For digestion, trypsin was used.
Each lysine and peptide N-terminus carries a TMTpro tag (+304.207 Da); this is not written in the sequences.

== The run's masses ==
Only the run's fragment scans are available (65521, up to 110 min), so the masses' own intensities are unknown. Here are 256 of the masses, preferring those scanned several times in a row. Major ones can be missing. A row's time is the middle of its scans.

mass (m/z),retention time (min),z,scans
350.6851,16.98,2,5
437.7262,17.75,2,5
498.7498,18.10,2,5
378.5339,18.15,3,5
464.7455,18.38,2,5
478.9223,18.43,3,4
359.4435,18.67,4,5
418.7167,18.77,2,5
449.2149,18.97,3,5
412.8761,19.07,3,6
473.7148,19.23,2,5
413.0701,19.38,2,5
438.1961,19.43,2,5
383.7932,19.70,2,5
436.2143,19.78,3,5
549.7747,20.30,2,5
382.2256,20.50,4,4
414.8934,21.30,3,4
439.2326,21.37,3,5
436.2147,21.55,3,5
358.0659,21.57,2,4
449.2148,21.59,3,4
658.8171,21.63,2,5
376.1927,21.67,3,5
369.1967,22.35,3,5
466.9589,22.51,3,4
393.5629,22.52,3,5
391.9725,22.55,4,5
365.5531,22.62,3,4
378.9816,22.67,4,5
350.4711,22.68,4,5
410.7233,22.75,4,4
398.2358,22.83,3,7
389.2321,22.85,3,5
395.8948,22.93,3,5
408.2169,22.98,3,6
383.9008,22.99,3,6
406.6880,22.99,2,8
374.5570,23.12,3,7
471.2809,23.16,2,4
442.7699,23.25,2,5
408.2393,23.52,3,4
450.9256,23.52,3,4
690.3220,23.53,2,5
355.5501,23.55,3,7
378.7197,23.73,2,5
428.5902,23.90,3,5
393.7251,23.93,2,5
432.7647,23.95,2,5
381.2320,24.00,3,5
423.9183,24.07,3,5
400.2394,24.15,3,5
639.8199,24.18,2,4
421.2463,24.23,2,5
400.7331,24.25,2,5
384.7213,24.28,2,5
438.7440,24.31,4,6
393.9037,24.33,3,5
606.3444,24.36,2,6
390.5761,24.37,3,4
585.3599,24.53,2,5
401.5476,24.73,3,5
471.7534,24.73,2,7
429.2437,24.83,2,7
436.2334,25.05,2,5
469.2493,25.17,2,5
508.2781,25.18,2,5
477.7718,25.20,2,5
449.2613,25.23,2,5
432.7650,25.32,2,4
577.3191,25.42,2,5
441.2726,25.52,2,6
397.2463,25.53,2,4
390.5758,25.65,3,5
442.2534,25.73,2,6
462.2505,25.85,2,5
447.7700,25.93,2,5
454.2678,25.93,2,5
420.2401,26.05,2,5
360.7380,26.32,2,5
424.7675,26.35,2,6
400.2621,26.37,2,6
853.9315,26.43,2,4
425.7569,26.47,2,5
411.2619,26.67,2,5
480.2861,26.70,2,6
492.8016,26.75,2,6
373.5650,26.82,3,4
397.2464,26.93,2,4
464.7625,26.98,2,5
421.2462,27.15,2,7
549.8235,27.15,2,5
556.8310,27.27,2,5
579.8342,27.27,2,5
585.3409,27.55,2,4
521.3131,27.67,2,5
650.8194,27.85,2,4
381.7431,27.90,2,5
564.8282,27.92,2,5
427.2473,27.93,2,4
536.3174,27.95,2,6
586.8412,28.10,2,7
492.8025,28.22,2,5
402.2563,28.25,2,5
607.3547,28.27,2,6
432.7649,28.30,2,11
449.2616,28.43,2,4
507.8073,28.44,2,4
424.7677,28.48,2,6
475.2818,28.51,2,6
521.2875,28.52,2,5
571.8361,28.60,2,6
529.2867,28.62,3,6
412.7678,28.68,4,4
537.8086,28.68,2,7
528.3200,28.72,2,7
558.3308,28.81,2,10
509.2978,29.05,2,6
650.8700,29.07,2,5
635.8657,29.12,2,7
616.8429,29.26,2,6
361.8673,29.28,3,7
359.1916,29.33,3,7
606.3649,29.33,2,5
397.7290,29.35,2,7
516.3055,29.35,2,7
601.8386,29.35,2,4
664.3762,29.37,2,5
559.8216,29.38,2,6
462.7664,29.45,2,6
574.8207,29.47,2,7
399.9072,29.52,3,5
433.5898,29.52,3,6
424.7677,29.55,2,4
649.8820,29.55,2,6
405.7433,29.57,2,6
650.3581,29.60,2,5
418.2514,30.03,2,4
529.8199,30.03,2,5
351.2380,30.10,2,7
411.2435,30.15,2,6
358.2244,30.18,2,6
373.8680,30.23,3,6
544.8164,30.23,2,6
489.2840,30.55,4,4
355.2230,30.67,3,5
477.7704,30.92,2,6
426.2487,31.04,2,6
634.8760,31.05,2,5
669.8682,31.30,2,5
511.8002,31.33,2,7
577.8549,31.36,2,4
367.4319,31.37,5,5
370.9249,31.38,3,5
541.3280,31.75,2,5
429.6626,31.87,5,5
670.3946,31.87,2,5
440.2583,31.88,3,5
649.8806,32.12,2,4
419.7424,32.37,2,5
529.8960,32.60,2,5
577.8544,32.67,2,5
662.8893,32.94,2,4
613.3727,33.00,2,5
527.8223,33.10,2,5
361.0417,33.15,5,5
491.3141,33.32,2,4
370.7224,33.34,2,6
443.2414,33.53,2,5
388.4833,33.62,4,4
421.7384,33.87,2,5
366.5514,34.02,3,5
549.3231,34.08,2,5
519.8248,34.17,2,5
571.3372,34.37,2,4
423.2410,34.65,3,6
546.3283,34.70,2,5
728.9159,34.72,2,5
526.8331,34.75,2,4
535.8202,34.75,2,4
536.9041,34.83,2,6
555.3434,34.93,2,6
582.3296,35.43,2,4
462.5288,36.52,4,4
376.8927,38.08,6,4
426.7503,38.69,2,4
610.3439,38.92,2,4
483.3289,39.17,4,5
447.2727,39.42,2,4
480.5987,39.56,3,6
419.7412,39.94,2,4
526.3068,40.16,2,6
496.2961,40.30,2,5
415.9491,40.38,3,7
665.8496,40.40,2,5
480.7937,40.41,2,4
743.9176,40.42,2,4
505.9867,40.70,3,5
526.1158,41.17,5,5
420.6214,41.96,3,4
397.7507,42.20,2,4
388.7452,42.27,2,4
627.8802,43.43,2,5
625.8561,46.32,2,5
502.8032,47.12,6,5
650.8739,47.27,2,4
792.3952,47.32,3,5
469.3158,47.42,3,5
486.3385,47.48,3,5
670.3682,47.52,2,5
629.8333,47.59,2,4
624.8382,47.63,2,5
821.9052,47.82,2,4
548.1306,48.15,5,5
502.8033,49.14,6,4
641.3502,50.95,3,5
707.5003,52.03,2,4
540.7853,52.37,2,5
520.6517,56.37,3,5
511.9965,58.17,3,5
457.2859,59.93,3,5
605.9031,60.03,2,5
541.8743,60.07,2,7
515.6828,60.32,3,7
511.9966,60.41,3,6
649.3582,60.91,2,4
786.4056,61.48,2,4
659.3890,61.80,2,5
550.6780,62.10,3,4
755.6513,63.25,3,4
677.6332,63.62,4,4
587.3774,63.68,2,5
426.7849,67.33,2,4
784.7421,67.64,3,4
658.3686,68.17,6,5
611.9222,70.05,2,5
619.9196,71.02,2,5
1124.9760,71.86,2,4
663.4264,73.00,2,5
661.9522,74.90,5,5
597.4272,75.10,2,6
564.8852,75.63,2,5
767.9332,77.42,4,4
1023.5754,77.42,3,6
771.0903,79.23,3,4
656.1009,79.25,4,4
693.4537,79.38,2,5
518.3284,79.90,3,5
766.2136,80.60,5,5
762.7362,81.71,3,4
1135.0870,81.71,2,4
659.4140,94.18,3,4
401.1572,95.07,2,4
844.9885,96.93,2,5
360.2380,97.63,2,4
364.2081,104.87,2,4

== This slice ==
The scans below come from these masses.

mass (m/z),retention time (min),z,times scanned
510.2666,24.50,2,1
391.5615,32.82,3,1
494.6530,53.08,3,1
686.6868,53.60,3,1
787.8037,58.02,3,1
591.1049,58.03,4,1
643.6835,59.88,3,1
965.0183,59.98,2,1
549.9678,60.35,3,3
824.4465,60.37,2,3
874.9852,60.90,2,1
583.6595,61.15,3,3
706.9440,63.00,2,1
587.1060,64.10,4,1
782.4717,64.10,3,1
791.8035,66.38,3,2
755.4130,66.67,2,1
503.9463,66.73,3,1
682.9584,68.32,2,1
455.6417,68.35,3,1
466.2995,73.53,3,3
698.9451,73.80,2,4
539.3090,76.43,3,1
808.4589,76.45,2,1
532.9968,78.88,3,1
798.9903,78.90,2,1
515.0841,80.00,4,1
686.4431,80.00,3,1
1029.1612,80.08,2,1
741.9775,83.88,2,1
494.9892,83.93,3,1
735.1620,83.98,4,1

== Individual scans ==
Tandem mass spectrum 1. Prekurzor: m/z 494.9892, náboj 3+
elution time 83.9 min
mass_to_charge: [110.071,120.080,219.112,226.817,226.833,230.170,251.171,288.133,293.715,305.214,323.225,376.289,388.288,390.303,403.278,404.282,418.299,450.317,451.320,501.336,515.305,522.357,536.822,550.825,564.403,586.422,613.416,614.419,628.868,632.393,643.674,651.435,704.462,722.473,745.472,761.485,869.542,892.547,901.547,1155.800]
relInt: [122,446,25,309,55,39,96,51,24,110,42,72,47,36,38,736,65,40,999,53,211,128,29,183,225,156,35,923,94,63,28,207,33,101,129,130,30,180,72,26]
Fragment ions: 451.320 [y1] | 564.403 [y2] | 651.435 [y3] | 722.473 [y4] | 869.542 [y5] | 404.282 [b1] | 501.336 [b2] | 614.419 [b3] | 761.485 [b4] | 704.462 [y4-H2O] | 901.547 [b6-H2O] | 376.289 [a1] | 586.422 [a3] | 219.112 [internal FA] | 120.080 [immonium F] | 305.214 [cleaved tag]
Sequences that fit:
1. VPIFASIK, 99%

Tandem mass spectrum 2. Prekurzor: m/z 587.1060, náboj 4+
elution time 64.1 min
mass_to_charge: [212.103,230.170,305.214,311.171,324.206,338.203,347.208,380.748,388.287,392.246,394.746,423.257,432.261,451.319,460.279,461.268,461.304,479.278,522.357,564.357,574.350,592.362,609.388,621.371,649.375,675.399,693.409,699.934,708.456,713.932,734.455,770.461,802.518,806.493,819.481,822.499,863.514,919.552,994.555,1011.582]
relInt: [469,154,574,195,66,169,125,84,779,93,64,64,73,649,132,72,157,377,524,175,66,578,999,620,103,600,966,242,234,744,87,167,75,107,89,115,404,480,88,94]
Fragment ions: 451.319 [y1] | 522.357 [y2] | 609.388 [y3] | 708.456 [y4] | 822.499 [y5] | 919.552 [y6] | 460.279 [y6²⁺] | 770.461 [y9²⁺] | 392.246 [b1] | 479.278 [b2] | 592.362 [b3] | 693.409 [b4] | 806.493 [b5] | 863.514 [b6] | 994.555 [b7] | 713.932 [b8²⁺] | 819.481 [b10²⁺] | 461.268 [b2-H2O] | 574.350 [b3-H2O] | 675.399 [b4-H2O] | 212.103 [internal PN] | 311.171 [internal PNV] | 621.371 [internal GMK] | 734.455 [internal IGMK] | 305.214 [cleaved tag]
Sequences that fit:
1. SSLTIGMKPNVSAK, 99%

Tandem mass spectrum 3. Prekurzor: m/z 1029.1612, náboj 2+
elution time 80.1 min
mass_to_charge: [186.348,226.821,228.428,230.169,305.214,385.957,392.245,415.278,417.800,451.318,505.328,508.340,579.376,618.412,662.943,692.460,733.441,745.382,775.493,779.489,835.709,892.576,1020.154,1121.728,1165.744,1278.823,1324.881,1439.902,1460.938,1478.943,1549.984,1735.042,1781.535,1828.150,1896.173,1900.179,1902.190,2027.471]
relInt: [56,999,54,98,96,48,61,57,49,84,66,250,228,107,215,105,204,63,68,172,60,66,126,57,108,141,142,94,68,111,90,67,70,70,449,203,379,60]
Fragment ions: 451.318 [y1] | 508.340 [y2] | 579.376 [y3] | 692.460 [y4] | 779.489 [y5] | 892.576 [y6] | 1324.881 [y7] | 662.943 [y7²⁺] | 1439.902 [y8] | 392.245 [b1] | 505.328 [b2] | 618.412 [b3] | 733.441 [b4] | 1165.744 [b5] | 1278.823 [b6] | 1478.943 [b8] | 1549.984 [b9] | 775.493 [b9²⁺] | 1460.938 [b8-H2O] | 1020.154 [p-H2O²⁺] | 305.214 [cleaved tag]
Sequences that fit:
1. SIIDKLSLAGK, 99%

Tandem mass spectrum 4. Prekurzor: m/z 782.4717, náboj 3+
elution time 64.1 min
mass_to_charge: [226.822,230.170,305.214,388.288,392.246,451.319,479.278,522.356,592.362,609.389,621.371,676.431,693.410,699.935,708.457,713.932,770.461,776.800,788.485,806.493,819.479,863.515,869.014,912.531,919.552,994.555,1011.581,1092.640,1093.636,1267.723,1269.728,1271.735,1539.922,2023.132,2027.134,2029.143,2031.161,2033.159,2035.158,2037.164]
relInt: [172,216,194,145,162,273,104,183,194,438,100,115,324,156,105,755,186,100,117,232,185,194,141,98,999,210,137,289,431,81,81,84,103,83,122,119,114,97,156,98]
The same neutral mass as scan 2, at another charge and at about the same time. Recurring here: scan 2's b8²⁺, b10²⁺, y1, y2, y3, y4, y6 and y9²⁺.
Fragment ions: 451.319 [y1] | 522.356 [y2] | 609.389 [y3] | 708.457 [y4] | 919.552 [y6] | 676.431 [y7²⁺] | 1539.922 [y9] | 770.461 [y9²⁺] | 392.246 [b1] | 479.278 [b2] | 592.362 [b3] | 693.410 [b4] | 806.493 [b5] | 863.515 [b6] | 994.555 [b7] | 713.932 [b8²⁺] | 819.479 [b10²⁺] | 869.014 [b11²⁺] | 912.531 [b12²⁺] | 788.485 [b5-H2O] | 776.800 [p-NH3³⁺] | 621.371 [internal GMK] | 305.214 [cleaved tag]
Sequences that fit:
1. SSLTIGMKPNVSAK, 99%

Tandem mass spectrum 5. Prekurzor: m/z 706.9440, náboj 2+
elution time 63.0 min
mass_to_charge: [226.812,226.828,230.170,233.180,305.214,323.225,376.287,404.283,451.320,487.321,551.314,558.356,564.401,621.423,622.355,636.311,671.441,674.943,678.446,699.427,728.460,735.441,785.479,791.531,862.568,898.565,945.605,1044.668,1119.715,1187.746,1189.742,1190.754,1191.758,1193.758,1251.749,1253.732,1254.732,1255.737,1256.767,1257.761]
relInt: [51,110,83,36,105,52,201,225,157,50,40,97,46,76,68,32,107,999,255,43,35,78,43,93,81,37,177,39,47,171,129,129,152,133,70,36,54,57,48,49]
Fragment ions: 451.320 [y1] | 564.401 [y2] | 621.423 [y3] | 678.446 [y4] | 791.531 [y5] | 862.568 [y6] | 404.283 [b1] | 551.314 [b2] | 622.355 [b3] | 735.441 [b4] | 945.605 [y7-CH4SO] | 487.321 [b2-CH4SO] | 558.356 [b3-CH4SO] | 671.441 [b4-CH4SO] | 728.460 [b5-CH4SO] | 785.479 [b6-CH4SO] | 898.565 [b7-CH4SO] | 376.287 [a1] | 674.943 [p-CH4SO²⁺] | 305.214 [cleaved tag]
Sequences that fit:
1. VM(ox)AIGGLK, 99%

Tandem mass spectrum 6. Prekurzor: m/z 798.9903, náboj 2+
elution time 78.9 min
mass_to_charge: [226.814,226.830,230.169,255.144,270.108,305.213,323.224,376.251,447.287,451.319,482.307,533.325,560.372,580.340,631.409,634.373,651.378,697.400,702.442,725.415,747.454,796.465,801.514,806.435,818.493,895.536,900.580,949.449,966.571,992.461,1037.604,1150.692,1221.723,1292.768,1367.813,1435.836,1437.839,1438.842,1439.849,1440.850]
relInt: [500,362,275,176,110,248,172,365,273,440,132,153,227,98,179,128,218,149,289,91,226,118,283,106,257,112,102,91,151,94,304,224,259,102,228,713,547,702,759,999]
Fragment ions: 482.307 [y4] | 697.400 [y7] | 796.465 [y8] | 895.536 [y9] | 966.571 [y10] | 1037.604 [y11] | 1150.692 [y12] | 1221.723 [y13] | 376.251 [b1] | 447.287 [b2] | 560.372 [b3] | 631.409 [b4] | 702.442 [b5] | 801.514 [b6] | 900.580 [b7] | 255.144 [y2-NH3] | 305.213 [cleaved tag]
Sequences that fit:
1. AALAAVVGASPLPR, 99%

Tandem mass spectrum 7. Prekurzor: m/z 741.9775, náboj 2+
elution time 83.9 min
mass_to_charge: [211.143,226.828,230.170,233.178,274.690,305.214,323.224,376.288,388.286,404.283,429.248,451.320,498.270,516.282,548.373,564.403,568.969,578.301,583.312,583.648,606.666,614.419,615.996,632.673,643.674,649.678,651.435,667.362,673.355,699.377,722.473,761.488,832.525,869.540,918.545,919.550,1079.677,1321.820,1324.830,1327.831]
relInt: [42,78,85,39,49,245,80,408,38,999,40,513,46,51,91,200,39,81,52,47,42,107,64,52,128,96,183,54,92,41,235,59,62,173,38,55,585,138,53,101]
The same neutral mass as scan 1, at another charge and at about the same time. The peaks in common include scan 1's b1, b3, b4, y1, y2, y3, y4 and y5.
Fragment ions: 451.320 [y1] | 564.403 [y2] | 651.435 [y3] | 722.473 [y4] | 869.540 [y5] | 1079.677 [y7] | 404.283 [b1] | 614.419 [b3] | 761.488 [b4] | 832.525 [b5] | 919.550 [b6] | 376.288 [a1] | 211.143 [internal PI] | 429.248 [internal PIFA] | 516.282 [internal PIFAS] | 305.214 [cleaved tag]
Sequences that fit:
1. VPIFASIK, 99%

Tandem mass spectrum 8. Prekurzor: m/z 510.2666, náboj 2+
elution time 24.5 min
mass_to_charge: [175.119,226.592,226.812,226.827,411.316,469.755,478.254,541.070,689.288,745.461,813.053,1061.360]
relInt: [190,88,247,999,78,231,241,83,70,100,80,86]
Fragment ions: nothing assigned
Sequences that fit: no reliable match

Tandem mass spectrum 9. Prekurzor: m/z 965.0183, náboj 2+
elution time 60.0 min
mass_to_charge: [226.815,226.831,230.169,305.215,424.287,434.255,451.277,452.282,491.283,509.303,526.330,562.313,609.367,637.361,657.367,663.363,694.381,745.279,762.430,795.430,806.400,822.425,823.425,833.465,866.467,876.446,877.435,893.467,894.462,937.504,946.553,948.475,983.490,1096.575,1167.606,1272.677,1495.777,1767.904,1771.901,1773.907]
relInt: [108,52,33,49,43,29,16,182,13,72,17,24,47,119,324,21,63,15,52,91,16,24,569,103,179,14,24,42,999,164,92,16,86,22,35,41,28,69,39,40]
Fragment ions: 657.367 [y6] | 983.490 [y9] | 1096.575 [y10] | 1167.606 [y11] | 1495.777 [y15] | 434.255 [b1] | 491.283 [b2] | 562.313 [b3] | 663.363 [b4] | 762.430 [b5] | 833.465 [b6] | 946.553 [b7] | 1272.677 [b10] | 305.215 [cleaved tag]
Sequences that fit:
1. EGATVAIPNDPTNLGR, 99%

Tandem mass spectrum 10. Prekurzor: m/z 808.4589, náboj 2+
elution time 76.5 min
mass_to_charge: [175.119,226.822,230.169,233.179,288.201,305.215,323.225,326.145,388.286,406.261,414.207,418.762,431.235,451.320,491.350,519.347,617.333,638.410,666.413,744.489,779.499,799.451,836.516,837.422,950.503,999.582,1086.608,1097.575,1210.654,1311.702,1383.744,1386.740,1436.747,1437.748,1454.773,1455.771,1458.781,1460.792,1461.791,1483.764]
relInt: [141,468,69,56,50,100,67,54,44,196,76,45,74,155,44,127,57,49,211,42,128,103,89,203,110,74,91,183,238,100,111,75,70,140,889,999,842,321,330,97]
Fragment ions: 175.119 [y1] | 431.235 [y4] | 617.333 [y6] | 837.422 [y8] | 950.503 [y9] | 1097.575 [y10] | 1210.654 [y11] | 406.261 [b1] | 519.347 [b2] | 666.413 [b3] | 779.499 [b4] | 836.516 [b5] | 999.582 [b6] | 1086.608 [b7] | 414.207 [y4-NH3] | 491.350 [a2] | 799.451 [p-H2O²⁺] | 305.215 [cleaved tag]
Sequences that fit:
1. TLFLGYSVAGQR, 99%

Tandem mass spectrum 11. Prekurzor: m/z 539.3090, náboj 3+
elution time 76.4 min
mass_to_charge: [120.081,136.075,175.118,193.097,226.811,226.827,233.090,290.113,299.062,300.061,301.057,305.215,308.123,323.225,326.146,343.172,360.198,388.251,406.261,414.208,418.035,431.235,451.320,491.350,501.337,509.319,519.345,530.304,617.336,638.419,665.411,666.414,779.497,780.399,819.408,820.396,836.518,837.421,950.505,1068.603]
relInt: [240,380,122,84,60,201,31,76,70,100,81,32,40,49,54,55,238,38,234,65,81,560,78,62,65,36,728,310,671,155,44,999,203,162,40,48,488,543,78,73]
The same neutral mass as scan 10, at another charge and at about the same time. The peaks in common include that scan's b3, b4, b5, y1, y4, y6, y8 and y9.
Fragment ions: 175.118 [y1] | 360.198 [y3] | 431.235 [y4] | 530.304 [y5] | 617.336 [y6] | 780.399 [y7] | 837.421 [y8] | 950.505 [y9] | 406.261 [b1] | 519.345 [b2] | 666.414 [b3] | 779.497 [b4] | 836.518 [b5] | 343.172 [y3-NH3] | 414.208 [y4-NH3] | 819.408 [y8-H2O] | 820.396 [y8-NH3] | 501.337 [b2-H2O] | 1068.603 [b7-H2O] | 491.350 [a2] | 638.419 [a3] | 290.113 [internal GYS-H2O] | 308.123 [internal GYS] | 120.081 [immonium F] | 136.075 [immonium Y] | 305.215 [cleaved tag]
Sequences that fit:
1. TLFLGYSVAGQR, 99%

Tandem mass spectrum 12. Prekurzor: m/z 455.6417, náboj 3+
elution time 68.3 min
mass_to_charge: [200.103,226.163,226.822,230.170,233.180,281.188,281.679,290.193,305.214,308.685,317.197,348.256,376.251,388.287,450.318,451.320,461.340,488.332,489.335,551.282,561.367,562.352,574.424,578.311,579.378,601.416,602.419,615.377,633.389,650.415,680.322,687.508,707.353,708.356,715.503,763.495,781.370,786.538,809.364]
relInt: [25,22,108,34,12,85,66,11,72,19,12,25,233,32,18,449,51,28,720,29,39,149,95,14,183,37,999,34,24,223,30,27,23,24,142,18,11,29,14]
Fragment ions: 451.320 [y1] | 226.163 [y1²⁺] | 579.378 [y2] | 290.193 [y2²⁺] | 650.415 [y3] | 763.495 [y4] | 376.251 [b1] | 489.335 [b2] | 602.419 [b3] | 715.503 [b4] | 786.538 [b5] | 561.367 [y2-H2O] | 562.352 [y2-NH3] | 281.679 [y2-NH3²⁺] | 633.389 [y3-NH3] | 317.197 [y3-NH3²⁺] | 348.256 [a1] | 461.340 [a2] | 574.424 [a3] | 687.508 [a4] | 200.103 [internal AQ] | 305.214 [cleaved tag]
Sequences that fit:
1. ALLIAQK, 99%

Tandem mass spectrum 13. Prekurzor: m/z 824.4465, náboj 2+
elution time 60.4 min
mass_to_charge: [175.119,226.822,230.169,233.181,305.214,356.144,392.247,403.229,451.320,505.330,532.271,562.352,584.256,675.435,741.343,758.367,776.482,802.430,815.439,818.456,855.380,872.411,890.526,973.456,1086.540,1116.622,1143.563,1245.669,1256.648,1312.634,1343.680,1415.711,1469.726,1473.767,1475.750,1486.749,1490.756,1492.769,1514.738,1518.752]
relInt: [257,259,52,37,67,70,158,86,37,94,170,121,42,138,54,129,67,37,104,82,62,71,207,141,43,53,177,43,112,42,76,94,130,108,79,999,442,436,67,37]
Fragment ions: 175.119 [y1] | 403.229 [y3] | 532.271 [y4] | 758.367 [y6] | 872.411 [y7] | 973.456 [y8] | 1086.540 [y9] | 1143.563 [y10] | 1256.648 [y11] | 392.247 [b1] | 505.330 [b2] | 562.352 [b3] | 675.435 [b4] | 776.482 [b5] | 890.526 [b6] | 1116.622 [b8] | 1245.669 [b9] | 1473.767 [b11] | 741.343 [y6-NH3] | 855.380 [y7-NH3] | 815.439 [p-H2O²⁺] | 356.144 [internal PEE] | 584.256 [internal PEEID] | 305.214 [cleaved tag]
Sequences that fit:
1. SLGITNPEEIDR, 99%

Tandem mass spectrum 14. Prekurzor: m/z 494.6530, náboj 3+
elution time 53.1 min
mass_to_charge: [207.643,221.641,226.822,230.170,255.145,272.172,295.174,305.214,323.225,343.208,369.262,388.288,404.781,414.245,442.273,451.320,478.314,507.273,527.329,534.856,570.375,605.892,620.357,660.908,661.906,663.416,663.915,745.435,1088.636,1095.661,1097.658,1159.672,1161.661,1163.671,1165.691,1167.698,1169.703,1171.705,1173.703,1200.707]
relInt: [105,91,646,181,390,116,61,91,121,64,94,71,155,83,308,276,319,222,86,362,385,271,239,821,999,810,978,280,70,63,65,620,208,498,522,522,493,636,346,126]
Fragment ions: 272.172 [y2] | 343.208 [y3] | 414.245 [y4] | 527.329 [y5] | 745.435 [y7] | 369.262 [b1²⁺] | 404.781 [b2²⁺] | 478.314 [b3²⁺] | 534.856 [b4²⁺] | 570.375 [b5²⁺] | 605.892 [b6²⁺] | 255.145 [y2-NH3] | 305.214 [cleaved tag]
Sequences that fit:
1. KAFIAAPR, 99%

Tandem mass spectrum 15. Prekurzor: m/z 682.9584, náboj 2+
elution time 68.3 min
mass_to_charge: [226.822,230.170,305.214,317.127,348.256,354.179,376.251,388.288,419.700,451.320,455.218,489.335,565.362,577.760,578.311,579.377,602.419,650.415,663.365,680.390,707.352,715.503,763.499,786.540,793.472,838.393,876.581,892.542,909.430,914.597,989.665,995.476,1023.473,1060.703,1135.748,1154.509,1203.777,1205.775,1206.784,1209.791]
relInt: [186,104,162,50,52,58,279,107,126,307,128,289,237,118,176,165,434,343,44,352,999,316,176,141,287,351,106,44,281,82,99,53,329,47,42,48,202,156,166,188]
Same neutral mass as scan 12, at another charge and at about the same time. Shared peaks include scan 12's b2, b3, b4, b5, y1, y2, y3 and y4.
Fragment ions: 451.320 [y1] | 579.377 [y2] | 650.415 [y3] | 763.499 [y4] | 876.581 [y5] | 989.665 [y6] | 376.251 [b1] | 489.335 [b2] | 602.419 [b3] | 715.503 [b4] | 786.540 [b5] | 914.597 [b6] | 348.256 [a1] | 305.214 [cleaved tag]
Sequences that fit:
1. ALLIAQK, 99%
Probably mixed in: GTDEMANMVIDNK (3+, m/z 682.69): 565.362 [y2] | 578.311 [b3] | 680.390 [y3] | 707.352 [b4] | 793.472 [y4] | 838.393 [b5] | 892.542 [y5] | 909.430 [b6] | 1023.473 [b7] | 1154.509 [b8]

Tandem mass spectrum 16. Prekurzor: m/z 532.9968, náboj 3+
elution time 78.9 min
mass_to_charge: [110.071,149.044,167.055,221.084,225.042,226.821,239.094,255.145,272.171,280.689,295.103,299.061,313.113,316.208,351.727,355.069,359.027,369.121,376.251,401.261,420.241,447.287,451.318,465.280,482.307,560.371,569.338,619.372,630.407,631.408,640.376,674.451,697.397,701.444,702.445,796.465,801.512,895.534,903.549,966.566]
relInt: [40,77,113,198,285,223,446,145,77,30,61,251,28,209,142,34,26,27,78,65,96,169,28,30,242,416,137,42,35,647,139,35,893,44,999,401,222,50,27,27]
The same neutral mass as scan 6, at another charge and at about the same time. Recurring here: scan 6's b4, b5, b6, y4, y7, y8, y9 and y10.
Fragment ions: 272.171 [y2] | 482.307 [y4] | 569.338 [y5] | 640.376 [y6] | 697.397 [y7] | 796.465 [y8] | 895.534 [y9] | 966.566 [y10] | 376.251 [b1] | 447.287 [b2] | 560.371 [b3] | 631.408 [b4] | 702.445 [b5] | 801.512 [b6] | 255.145 [y2-NH3] | 465.280 [y4-NH3] | 674.451 [a5]
Sequences that fit:
1. AALAAVVGASPLPR, 99%

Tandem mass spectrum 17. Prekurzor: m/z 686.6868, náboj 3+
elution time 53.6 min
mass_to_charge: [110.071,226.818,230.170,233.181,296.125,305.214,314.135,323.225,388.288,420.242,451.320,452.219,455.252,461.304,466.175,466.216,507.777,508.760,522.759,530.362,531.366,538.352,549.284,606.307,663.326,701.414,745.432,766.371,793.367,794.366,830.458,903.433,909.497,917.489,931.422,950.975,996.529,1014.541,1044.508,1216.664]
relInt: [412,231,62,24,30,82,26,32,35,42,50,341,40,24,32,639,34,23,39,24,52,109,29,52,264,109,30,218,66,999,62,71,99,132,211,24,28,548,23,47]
Fragment ions: 538.352 [y2] | 701.414 [y3] | 830.458 [y4] | 917.489 [y5] | 1014.541 [y6] | 507.777 [y6²⁺] | 420.242 [b1] | 606.307 [b3] | 663.326 [b4] | 794.366 [b5] | 931.422 [b6] | 466.216 [b6²⁺] | 1044.508 [b7] | 522.759 [b7²⁺] | 996.529 [y6-H2O] | 766.371 [a5] | 903.433 [a6] | 296.125 [internal PSE-H2O] | 314.135 [internal PSE] | 909.497 [internal PSEYK] | 110.071 [immonium H] | 305.214 [cleaved tag]
Sequences that fit:
1. DGEGMHIPSEYKS, 99%

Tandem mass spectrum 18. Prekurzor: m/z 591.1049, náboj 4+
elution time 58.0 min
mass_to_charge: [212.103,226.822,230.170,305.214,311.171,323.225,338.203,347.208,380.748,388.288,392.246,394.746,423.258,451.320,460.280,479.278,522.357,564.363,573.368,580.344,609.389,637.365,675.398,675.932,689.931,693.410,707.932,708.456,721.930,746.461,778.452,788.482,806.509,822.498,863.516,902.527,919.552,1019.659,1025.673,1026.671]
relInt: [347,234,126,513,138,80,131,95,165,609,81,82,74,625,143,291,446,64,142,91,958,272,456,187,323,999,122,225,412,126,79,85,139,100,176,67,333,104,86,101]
Relative to scan 2, the neutral mass is about 16.00 Da heavier. Recurring here: scan 2's b6, y1, y2, y3, y4, y5, y6 and y6²⁺. Moved by the same mass, divided by the ion's charge: scan 2's b8²⁺ to 721.930, y9²⁺ to 778.452.
Fragment ions: 451.320 [y1] | 522.357 [y2] | 609.389 [y3] | 708.456 [y4] | 822.498 [y5] | 919.552 [y6] | 460.280 [y6²⁺] | 778.452 [y9²⁺] | 392.246 [b1] | 479.278 [b2] | 693.410 [b4] | 863.516 [b6] | 721.930 [b8²⁺] | 902.527 [y6-NH3] | 746.461 [y9-CH4SO²⁺] | 675.398 [b4-H2O] | 788.482 [b5-H2O] | 564.363 [a3] | 212.103 [internal PN] | 311.171 [internal PNV] | 580.344 [internal M(ox)K] | 637.365 [internal GM(ox)K] | 305.214 [cleaved tag]
Sequences that fit:
1. SSLTIGM(ox)KPNVSAK, 99%

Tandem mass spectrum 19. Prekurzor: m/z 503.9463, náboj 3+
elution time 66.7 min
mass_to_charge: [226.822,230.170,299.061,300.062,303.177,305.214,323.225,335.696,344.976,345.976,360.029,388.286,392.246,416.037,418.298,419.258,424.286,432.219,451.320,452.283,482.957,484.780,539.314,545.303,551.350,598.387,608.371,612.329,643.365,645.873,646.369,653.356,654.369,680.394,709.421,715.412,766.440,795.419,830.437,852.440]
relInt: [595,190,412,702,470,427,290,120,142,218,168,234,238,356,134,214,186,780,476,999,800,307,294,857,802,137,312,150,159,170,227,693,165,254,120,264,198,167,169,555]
Fragment ions: 303.177 [y2] | 432.219 [y3] | 545.303 [y4] | 715.412 [y6] | 830.437 [y7] | 452.283 [b1] | 551.350 [b2] | 680.394 [b3] | 795.419 [b4] | 852.440 [b5] | 424.286 [a1] | 305.214 [cleaved tag]
Sequences that fit:
1. FVEDGLIEQR, 99%

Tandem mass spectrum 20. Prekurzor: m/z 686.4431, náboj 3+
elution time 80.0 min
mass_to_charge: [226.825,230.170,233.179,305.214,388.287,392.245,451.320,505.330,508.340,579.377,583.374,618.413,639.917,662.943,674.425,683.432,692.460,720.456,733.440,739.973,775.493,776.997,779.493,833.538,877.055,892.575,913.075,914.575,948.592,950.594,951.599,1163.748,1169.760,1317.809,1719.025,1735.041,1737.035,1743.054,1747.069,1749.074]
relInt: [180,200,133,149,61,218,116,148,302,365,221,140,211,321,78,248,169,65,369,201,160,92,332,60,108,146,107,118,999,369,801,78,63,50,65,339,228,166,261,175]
Same neutral mass as scan 3, in a different charge state and at about the same time. Recurring here: scan 3's b9²⁺, y1, y2, y3, y4, y5, y6 and y7²⁺.
Fragment ions: 451.320 [y1] | 508.340 [y2] | 579.377 [y3] | 692.460 [y4] | 779.493 [y5] | 892.575 [y6] | 662.943 [y7²⁺] | 720.456 [y8²⁺] | 776.997 [y9²⁺] | 833.538 [y10²⁺] | 392.245 [b1] | 505.330 [b2] | 618.413 [b3] | 733.440 [b4] | 583.374 [b5²⁺] | 639.917 [b6²⁺] | 683.432 [b7²⁺] | 739.973 [b8²⁺] | 775.493 [b9²⁺] | 674.425 [b7-H2O²⁺] | 305.214 [cleaved tag]
Sequences that fit:
1. SIIDKLSLAGK, 99%

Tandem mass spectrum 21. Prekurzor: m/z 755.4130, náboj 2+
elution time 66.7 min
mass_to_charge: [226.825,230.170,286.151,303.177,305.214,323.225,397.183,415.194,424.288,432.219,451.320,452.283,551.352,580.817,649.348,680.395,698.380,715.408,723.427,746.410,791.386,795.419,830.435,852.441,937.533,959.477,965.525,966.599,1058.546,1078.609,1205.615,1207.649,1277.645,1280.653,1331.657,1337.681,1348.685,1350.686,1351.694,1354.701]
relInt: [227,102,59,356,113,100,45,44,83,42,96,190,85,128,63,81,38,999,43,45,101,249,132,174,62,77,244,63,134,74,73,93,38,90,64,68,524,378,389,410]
The same neutral mass as scan 19, at another charge and at about the same time. Recurring here: that scan's b2, b3, b4, b5, y2, y3, y6 and y7.
Fragment ions: 303.177 [y2] | 432.219 [y3] | 715.408 [y6] | 830.435 [y7] | 959.477 [y8] | 1058.546 [y9] | 452.283 [b1] | 551.352 [b2] | 680.395 [b3] | 795.419 [b4] | 852.441 [b5] | 965.525 [b6] | 1078.609 [b7] | 1207.649 [b8] | 286.151 [y2-NH3] | 415.194 [y3-NH3] | 698.380 [y6-NH3] | 424.288 [a1] | 937.533 [a6] | 746.410 [p-H2O²⁺] | 305.214 [cleaved tag]
Sequences that fit:
1. FVEDGLIEQR, 99%

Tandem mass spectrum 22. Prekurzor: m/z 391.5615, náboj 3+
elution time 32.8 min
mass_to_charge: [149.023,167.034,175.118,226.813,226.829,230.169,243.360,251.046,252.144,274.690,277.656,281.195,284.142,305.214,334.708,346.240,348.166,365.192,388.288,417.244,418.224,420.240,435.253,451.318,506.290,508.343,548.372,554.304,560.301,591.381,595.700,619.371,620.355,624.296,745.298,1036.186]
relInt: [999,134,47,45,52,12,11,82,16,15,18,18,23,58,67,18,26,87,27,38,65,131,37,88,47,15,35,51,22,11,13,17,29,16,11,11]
Fragment ions: 175.118 [y1] | 417.244 [y3] | 554.304 [y4] | 277.656 [y4²⁺] | 506.290 [b2] | 619.371 [b3] | 591.381 [a3] | 305.214 [cleaved tag]
Sequences that fit:
1. SNIHELR, 90%

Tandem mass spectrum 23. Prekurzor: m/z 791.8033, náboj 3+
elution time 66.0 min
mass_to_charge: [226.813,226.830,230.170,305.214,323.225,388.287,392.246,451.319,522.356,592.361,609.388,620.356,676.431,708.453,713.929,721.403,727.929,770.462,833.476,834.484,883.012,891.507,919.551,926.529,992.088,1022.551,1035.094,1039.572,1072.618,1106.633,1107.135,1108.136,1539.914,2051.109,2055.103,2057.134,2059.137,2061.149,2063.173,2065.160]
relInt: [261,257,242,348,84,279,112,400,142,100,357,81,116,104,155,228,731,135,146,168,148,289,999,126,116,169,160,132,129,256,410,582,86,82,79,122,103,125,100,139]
Compared with scan 2, the neutral mass is about 27.99 Da heavier. The peaks in common include that scan's b1, y1, y2, y3, y4, y6 and y9²⁺. Shifted by that mass: that scan's b3 to 620.356, b4 to 721.403, b5 to 834.484, b6 to 891.507, b7 to 1022.551.
Fragment ions: 451.319 [y1] | 522.356 [y2] | 609.388 [y3] | 708.453 [y4] | 919.551 [y6] | 676.431 [y7²⁺] | 1539.914 [y9] | 770.462 [y9²⁺] | 392.246 [b1] | 620.356 [b3] | 721.403 [b4] | 834.484 [b5] | 891.507 [b6] | 1022.551 [b7] | 727.929 [b8²⁺] | 833.476 [b10²⁺] | 883.012 [b11²⁺] | 926.529 [b12²⁺] | 592.361 [a3] | 305.214 [cleaved tag]
Sequences that fit:
1. SS(fo)LTIGMKPNVSAK, 75%
2. SSLT(fo)IGMKPNVSAK, 10%
The fragments leave the site open.

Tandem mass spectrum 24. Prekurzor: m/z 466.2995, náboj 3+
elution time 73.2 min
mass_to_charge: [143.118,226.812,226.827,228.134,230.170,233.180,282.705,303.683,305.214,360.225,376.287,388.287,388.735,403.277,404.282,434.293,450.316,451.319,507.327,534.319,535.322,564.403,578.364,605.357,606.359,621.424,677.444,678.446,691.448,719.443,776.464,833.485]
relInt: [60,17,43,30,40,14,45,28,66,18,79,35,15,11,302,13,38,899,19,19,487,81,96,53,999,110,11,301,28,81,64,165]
Against scan 5, this peptide measures about 16.00 Da lighter. Shared peaks include that scan's b1, y1, y2, y3 and y4. Shifted by that mass: scan 5's b2 to 535.322, b3 to 606.359, b4 to 719.443.
Fragment ions: 451.319 [y1] | 564.403 [y2] | 282.705 [y2²⁺] | 621.424 [y3] | 678.446 [y4] | 404.282 [b1] | 535.322 [b2] | 606.359 [b3] | 719.443 [b4] | 776.464 [b5] | 833.485 [b6] | 434.293 [y1-NH3] | 376.287 [a1] | 507.327 [a2] | 578.364 [a3] | 691.448 [a4] | 228.134 [internal IGG] | 305.214 [cleaved tag]
Sequences that fit:
1. VMAIGGLK, 99%

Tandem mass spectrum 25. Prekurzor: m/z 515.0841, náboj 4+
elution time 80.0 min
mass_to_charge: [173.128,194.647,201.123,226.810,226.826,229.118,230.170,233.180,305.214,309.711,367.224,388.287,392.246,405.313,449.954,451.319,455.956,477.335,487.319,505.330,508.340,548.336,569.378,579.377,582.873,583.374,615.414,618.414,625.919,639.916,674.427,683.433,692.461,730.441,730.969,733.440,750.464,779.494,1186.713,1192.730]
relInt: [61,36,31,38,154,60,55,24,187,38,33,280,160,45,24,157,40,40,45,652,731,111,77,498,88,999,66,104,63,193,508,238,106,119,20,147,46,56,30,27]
The same neutral mass as scan 20, in a different charge state and at about the same time. Shared peaks include scan 20's b5²⁺, b6²⁺, b7²⁺, y1, y2, y3, y4 and y5.
Fragment ions: 451.319 [y1] | 508.340 [y2] | 579.377 [y3] | 692.461 [y4] | 779.494 [y5] | 392.246 [b1] | 505.330 [b2] | 618.414 [b3] | 733.440 [b4] | 583.374 [b5²⁺] | 639.916 [b6²⁺] | 683.433 [b7²⁺] | 487.319 [b2-H2O] | 674.427 [b7-H2O²⁺] | 730.969 [b8-H2O²⁺] | 477.335 [a2] | 173.128 [internal LS-CO] | 201.123 [internal LS] | 229.118 [internal ID] | 548.336 [internal DK] | 305.214 [cleaved tag]
Sequences that fit:
1. SIIDKLSLAGK, 99%

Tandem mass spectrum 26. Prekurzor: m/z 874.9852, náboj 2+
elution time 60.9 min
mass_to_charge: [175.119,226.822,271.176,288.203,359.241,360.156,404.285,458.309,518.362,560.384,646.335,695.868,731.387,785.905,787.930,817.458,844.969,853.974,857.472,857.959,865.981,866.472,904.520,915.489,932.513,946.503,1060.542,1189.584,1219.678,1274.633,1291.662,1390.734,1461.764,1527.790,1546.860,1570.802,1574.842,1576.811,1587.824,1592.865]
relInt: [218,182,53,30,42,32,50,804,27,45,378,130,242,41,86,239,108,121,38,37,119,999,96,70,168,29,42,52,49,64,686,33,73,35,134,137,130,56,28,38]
Fragment ions: 175.119 [y1] | 288.203 [y2] | 359.241 [y3] | 458.309 [y4] | 817.458 [y7] | 946.503 [y8] | 1060.542 [y9] | 1189.584 [y10] | 404.285 [b1] | 560.384 [b2] | 932.513 [b5] | 1291.662 [b8] | 646.335 [b8²⁺] | 1390.734 [b9] | 695.868 [b9²⁺] | 1461.764 [b10] | 731.387 [b10²⁺] | 1574.842 [b11] | 787.930 [b11²⁺] | 271.176 [y2-NH3] | 915.489 [b5-NH3] | 1274.633 [b8-NH3] | 904.520 [a5] | 1546.860 [a11] | 865.981 [p-H2O²⁺] | 866.472 [p-NH3²⁺] | 360.156 [internal PFD]
Sequences that fit:
1. VRENEPFDVALR, 99%

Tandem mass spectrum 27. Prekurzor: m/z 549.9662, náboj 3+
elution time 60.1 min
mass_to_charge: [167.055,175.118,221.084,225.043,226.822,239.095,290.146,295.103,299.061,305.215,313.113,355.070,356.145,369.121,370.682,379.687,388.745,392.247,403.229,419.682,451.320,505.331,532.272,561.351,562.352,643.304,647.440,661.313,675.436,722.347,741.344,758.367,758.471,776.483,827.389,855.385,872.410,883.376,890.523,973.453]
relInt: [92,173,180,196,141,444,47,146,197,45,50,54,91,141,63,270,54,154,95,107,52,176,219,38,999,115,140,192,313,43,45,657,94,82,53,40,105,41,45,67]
The same neutral mass as scan 13, in a different charge state and at about the same time. Shared peaks include that scan's b5, b6, y1, y3, y4, y6, y7 and y8.
Fragment ions: 175.118 [y1] | 290.146 [y2] | 403.229 [y3] | 532.272 [y4] | 661.313 [y5] | 758.367 [y6] | 379.687 [y6²⁺] | 872.410 [y7] | 973.453 [y8] | 392.247 [b1] | 505.331 [b2] | 562.352 [b3] | 675.436 [b4] | 776.483 [b5] | 890.523 [b6] | 643.304 [y5-H2O] | 741.344 [y6-NH3] | 370.682 [y6-H2O²⁺] | 855.385 [y7-NH3] | 758.471 [b5-H2O] | 647.440 [a4] | 356.145 [internal PEE] | 305.215 [cleaved tag]
Sequences that fit:
1. SLGITNPEEIDR, 99%

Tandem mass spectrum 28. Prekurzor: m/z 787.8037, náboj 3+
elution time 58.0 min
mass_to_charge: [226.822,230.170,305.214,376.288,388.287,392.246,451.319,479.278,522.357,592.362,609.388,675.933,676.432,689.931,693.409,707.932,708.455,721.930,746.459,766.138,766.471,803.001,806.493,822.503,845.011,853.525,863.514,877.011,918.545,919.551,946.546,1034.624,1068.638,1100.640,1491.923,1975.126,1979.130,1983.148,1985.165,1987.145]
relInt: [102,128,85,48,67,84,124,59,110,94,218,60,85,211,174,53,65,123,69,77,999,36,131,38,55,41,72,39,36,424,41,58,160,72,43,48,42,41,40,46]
The same neutral mass as scan 18, at another charge and at about the same time. Shared peaks include that scan's b6, b8²⁺, y1, y2, y3, y4, y5 and y6.
Fragment ions: 451.319 [y1] | 522.357 [y2] | 609.388 [y3] | 708.455 [y4] | 822.503 [y5] | 919.551 [y6] | 676.432 [y7²⁺] | 392.246 [b1] | 479.278 [b2] | 592.362 [b3] | 693.409 [b4] | 806.493 [b5] | 863.514 [b6] | 721.930 [b8²⁺] | 877.011 [b11²⁺] | 946.546 [b7-CH4SO] | 766.471 [p-CH4SO³⁺] | 305.214 [cleaved tag]
Sequences that fit:
1. SSLTIGM(ox)KPNVSAK, 99%

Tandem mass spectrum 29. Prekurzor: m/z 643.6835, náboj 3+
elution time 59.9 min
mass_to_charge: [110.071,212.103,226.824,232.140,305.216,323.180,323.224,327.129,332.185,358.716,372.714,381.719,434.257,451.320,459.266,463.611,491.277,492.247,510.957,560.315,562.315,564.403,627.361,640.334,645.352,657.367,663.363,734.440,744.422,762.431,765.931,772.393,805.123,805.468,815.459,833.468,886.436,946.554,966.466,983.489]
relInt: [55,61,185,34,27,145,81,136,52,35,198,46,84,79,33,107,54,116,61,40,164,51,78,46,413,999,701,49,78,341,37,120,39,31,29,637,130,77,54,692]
The same neutral mass as scan 9, at another charge and at about the same time. Shared peaks include scan 9's b2, b3, b4, b5, b6, b7, y6 and y9.
Fragment ions: 232.140 [y2] | 459.266 [y4] | 560.315 [y5] | 657.367 [y6] | 772.393 [y7] | 886.436 [y8] | 983.489 [y9] | 492.247 [y9²⁺] | 434.257 [b1] | 491.277 [b2] | 562.315 [b3] | 663.363 [b4] | 762.431 [b5] | 833.468 [b6] | 946.554 [b7] | 640.334 [y6-NH3] | 966.466 [y9-NH3] | 645.352 [b4-H2O] | 744.422 [b5-H2O] | 815.459 [b6-H2O] | 734.440 [a5] | 805.468 [a6] | 212.103 [internal PN] | 327.129 [internal PND] | 305.216 [cleaved tag]
Sequences that fit:
1. EGATVAIPNDPTNLGR, 99%

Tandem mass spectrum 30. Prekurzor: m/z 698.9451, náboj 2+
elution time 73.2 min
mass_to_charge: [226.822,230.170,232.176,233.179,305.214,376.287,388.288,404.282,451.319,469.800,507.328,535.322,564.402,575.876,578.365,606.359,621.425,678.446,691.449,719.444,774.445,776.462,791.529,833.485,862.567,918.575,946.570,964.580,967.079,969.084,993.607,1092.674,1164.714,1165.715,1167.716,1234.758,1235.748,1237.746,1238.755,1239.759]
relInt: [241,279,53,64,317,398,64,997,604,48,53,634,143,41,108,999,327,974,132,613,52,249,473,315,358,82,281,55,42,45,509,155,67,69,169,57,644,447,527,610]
The same neutral mass as scan 24, in a different charge state and at about the same time. The peaks in common include that scan's b3, b4, b5, b6, y1, y2, y3 and y4.
Fragment ions: 451.319 [y1] | 564.402 [y2] | 621.425 [y3] | 678.446 [y4] | 791.529 [y5] | 862.567 [y6] | 993.607 [y7] | 404.282 [b1] | 535.322 [b2] | 606.359 [b3] | 719.444 [b4] | 776.462 [b5] | 833.485 [b6] | 946.570 [b7] | 376.287 [a1] | 507.328 [a2] | 578.365 [a3] | 691.449 [a4] | 918.575 [a7] | 305.214 [cleaved tag]
Sequences that fit:
1. VMAIGGLK, 99%

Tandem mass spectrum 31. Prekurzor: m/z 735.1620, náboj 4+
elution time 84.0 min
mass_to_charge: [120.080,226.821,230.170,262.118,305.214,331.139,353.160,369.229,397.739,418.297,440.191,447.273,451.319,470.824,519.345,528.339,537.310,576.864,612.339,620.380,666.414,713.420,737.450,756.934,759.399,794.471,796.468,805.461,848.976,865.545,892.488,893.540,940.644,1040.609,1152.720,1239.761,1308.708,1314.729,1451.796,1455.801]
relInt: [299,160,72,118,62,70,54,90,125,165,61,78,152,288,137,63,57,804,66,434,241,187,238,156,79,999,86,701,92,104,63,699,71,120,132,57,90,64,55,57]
Fragment ions: 451.319 [y1] | 940.644 [y3] | 470.824 [y3²⁺] | 528.339 [y4²⁺] | 1152.720 [y5] | 576.864 [y5²⁺] | 1239.761 [y6] | 620.380 [y6²⁺] | 713.420 [y7²⁺] | 756.934 [y8²⁺] | 805.461 [y9²⁺] | 537.310 [y9³⁺] | 848.976 [y10²⁺] | 892.488 [y11²⁺] | 418.297 [b1] | 519.345 [b2] | 666.414 [b3] | 737.450 [b4] | 794.471 [b5] | 893.540 [b6] | 1040.609 [b7] | 865.545 [a6] | 262.118 [internal FN] | 120.080 [immonium F] | 305.214 [cleaved tag]
Sequences that fit:
1. ITFAGVFNSSPSWSPDGKK, 99%

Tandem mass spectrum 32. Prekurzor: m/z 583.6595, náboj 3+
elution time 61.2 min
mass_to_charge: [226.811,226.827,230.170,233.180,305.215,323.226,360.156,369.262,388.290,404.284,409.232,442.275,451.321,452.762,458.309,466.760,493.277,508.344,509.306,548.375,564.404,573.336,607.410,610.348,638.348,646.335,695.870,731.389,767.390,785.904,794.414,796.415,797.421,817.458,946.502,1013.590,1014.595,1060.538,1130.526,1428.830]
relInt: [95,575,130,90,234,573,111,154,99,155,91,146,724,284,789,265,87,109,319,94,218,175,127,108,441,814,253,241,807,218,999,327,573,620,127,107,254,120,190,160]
The same neutral mass as scan 26, in a different charge state and at about the same time. Shared peaks include that scan's b1, b8²⁺, b9²⁺, b10²⁺, y4, y7, y8 and y9.
Fragment ions: 458.309 [y4] | 573.336 [y5] | 817.458 [y7] | 409.232 [y7²⁺] | 946.502 [y8] | 1060.538 [y9] | 404.284 [b1] | 466.760 [b5²⁺] | 646.335 [b8²⁺] | 695.870 [b9²⁺] | 731.389 [b10²⁺] | 360.156 [internal PFD] | 305.215 [cleaved tag]
Sequences that fit:
1. VRENEPFDVALR, 99%

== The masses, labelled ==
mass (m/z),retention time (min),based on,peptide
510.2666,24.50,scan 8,not assigned
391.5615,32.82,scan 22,SNIHELR
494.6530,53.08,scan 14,KAFIAAPR
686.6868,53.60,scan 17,DGEGMHIPSEYKS
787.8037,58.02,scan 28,SSLTIGM(ox)KPNVSAK
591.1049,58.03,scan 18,SSLTIGM(ox)KPNVSAK
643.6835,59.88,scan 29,EGATVAIPNDPTNLGR
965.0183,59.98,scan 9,EGATVAIPNDPTNLGR
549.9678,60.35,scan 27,SLGITNPEEIDR
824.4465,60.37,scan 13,SLGITNPEEIDR
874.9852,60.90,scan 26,VRENEPFDVALR
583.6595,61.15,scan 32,VRENEPFDVALR
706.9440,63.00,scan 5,VM(ox)AIGGLK
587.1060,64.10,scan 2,SSLTIGMKPNVSAK
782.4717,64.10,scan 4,SSLTIGMKPNVSAK
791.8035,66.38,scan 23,SS(fo)LTIGMKPNVSAK (site uncertain)
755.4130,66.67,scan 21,FVEDGLIEQR
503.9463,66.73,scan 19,FVEDGLIEQR
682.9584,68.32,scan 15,ALLIAQK
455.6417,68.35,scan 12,ALLIAQK
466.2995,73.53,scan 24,VMAIGGLK
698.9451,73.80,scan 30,VMAIGGLK
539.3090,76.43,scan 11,TLFLGYSVAGQR
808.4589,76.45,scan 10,TLFLGYSVAGQR
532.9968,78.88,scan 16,AALAAVVGASPLPR
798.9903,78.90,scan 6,AALAAVVGASPLPR
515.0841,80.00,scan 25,SIIDKLSLAGK
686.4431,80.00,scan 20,SIIDKLSLAGK
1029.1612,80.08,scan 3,SIIDKLSLAGK
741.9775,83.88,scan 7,VPIFASIK
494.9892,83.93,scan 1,VPIFASIK
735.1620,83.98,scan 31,ITFAGVFNSSPSWSPDGKK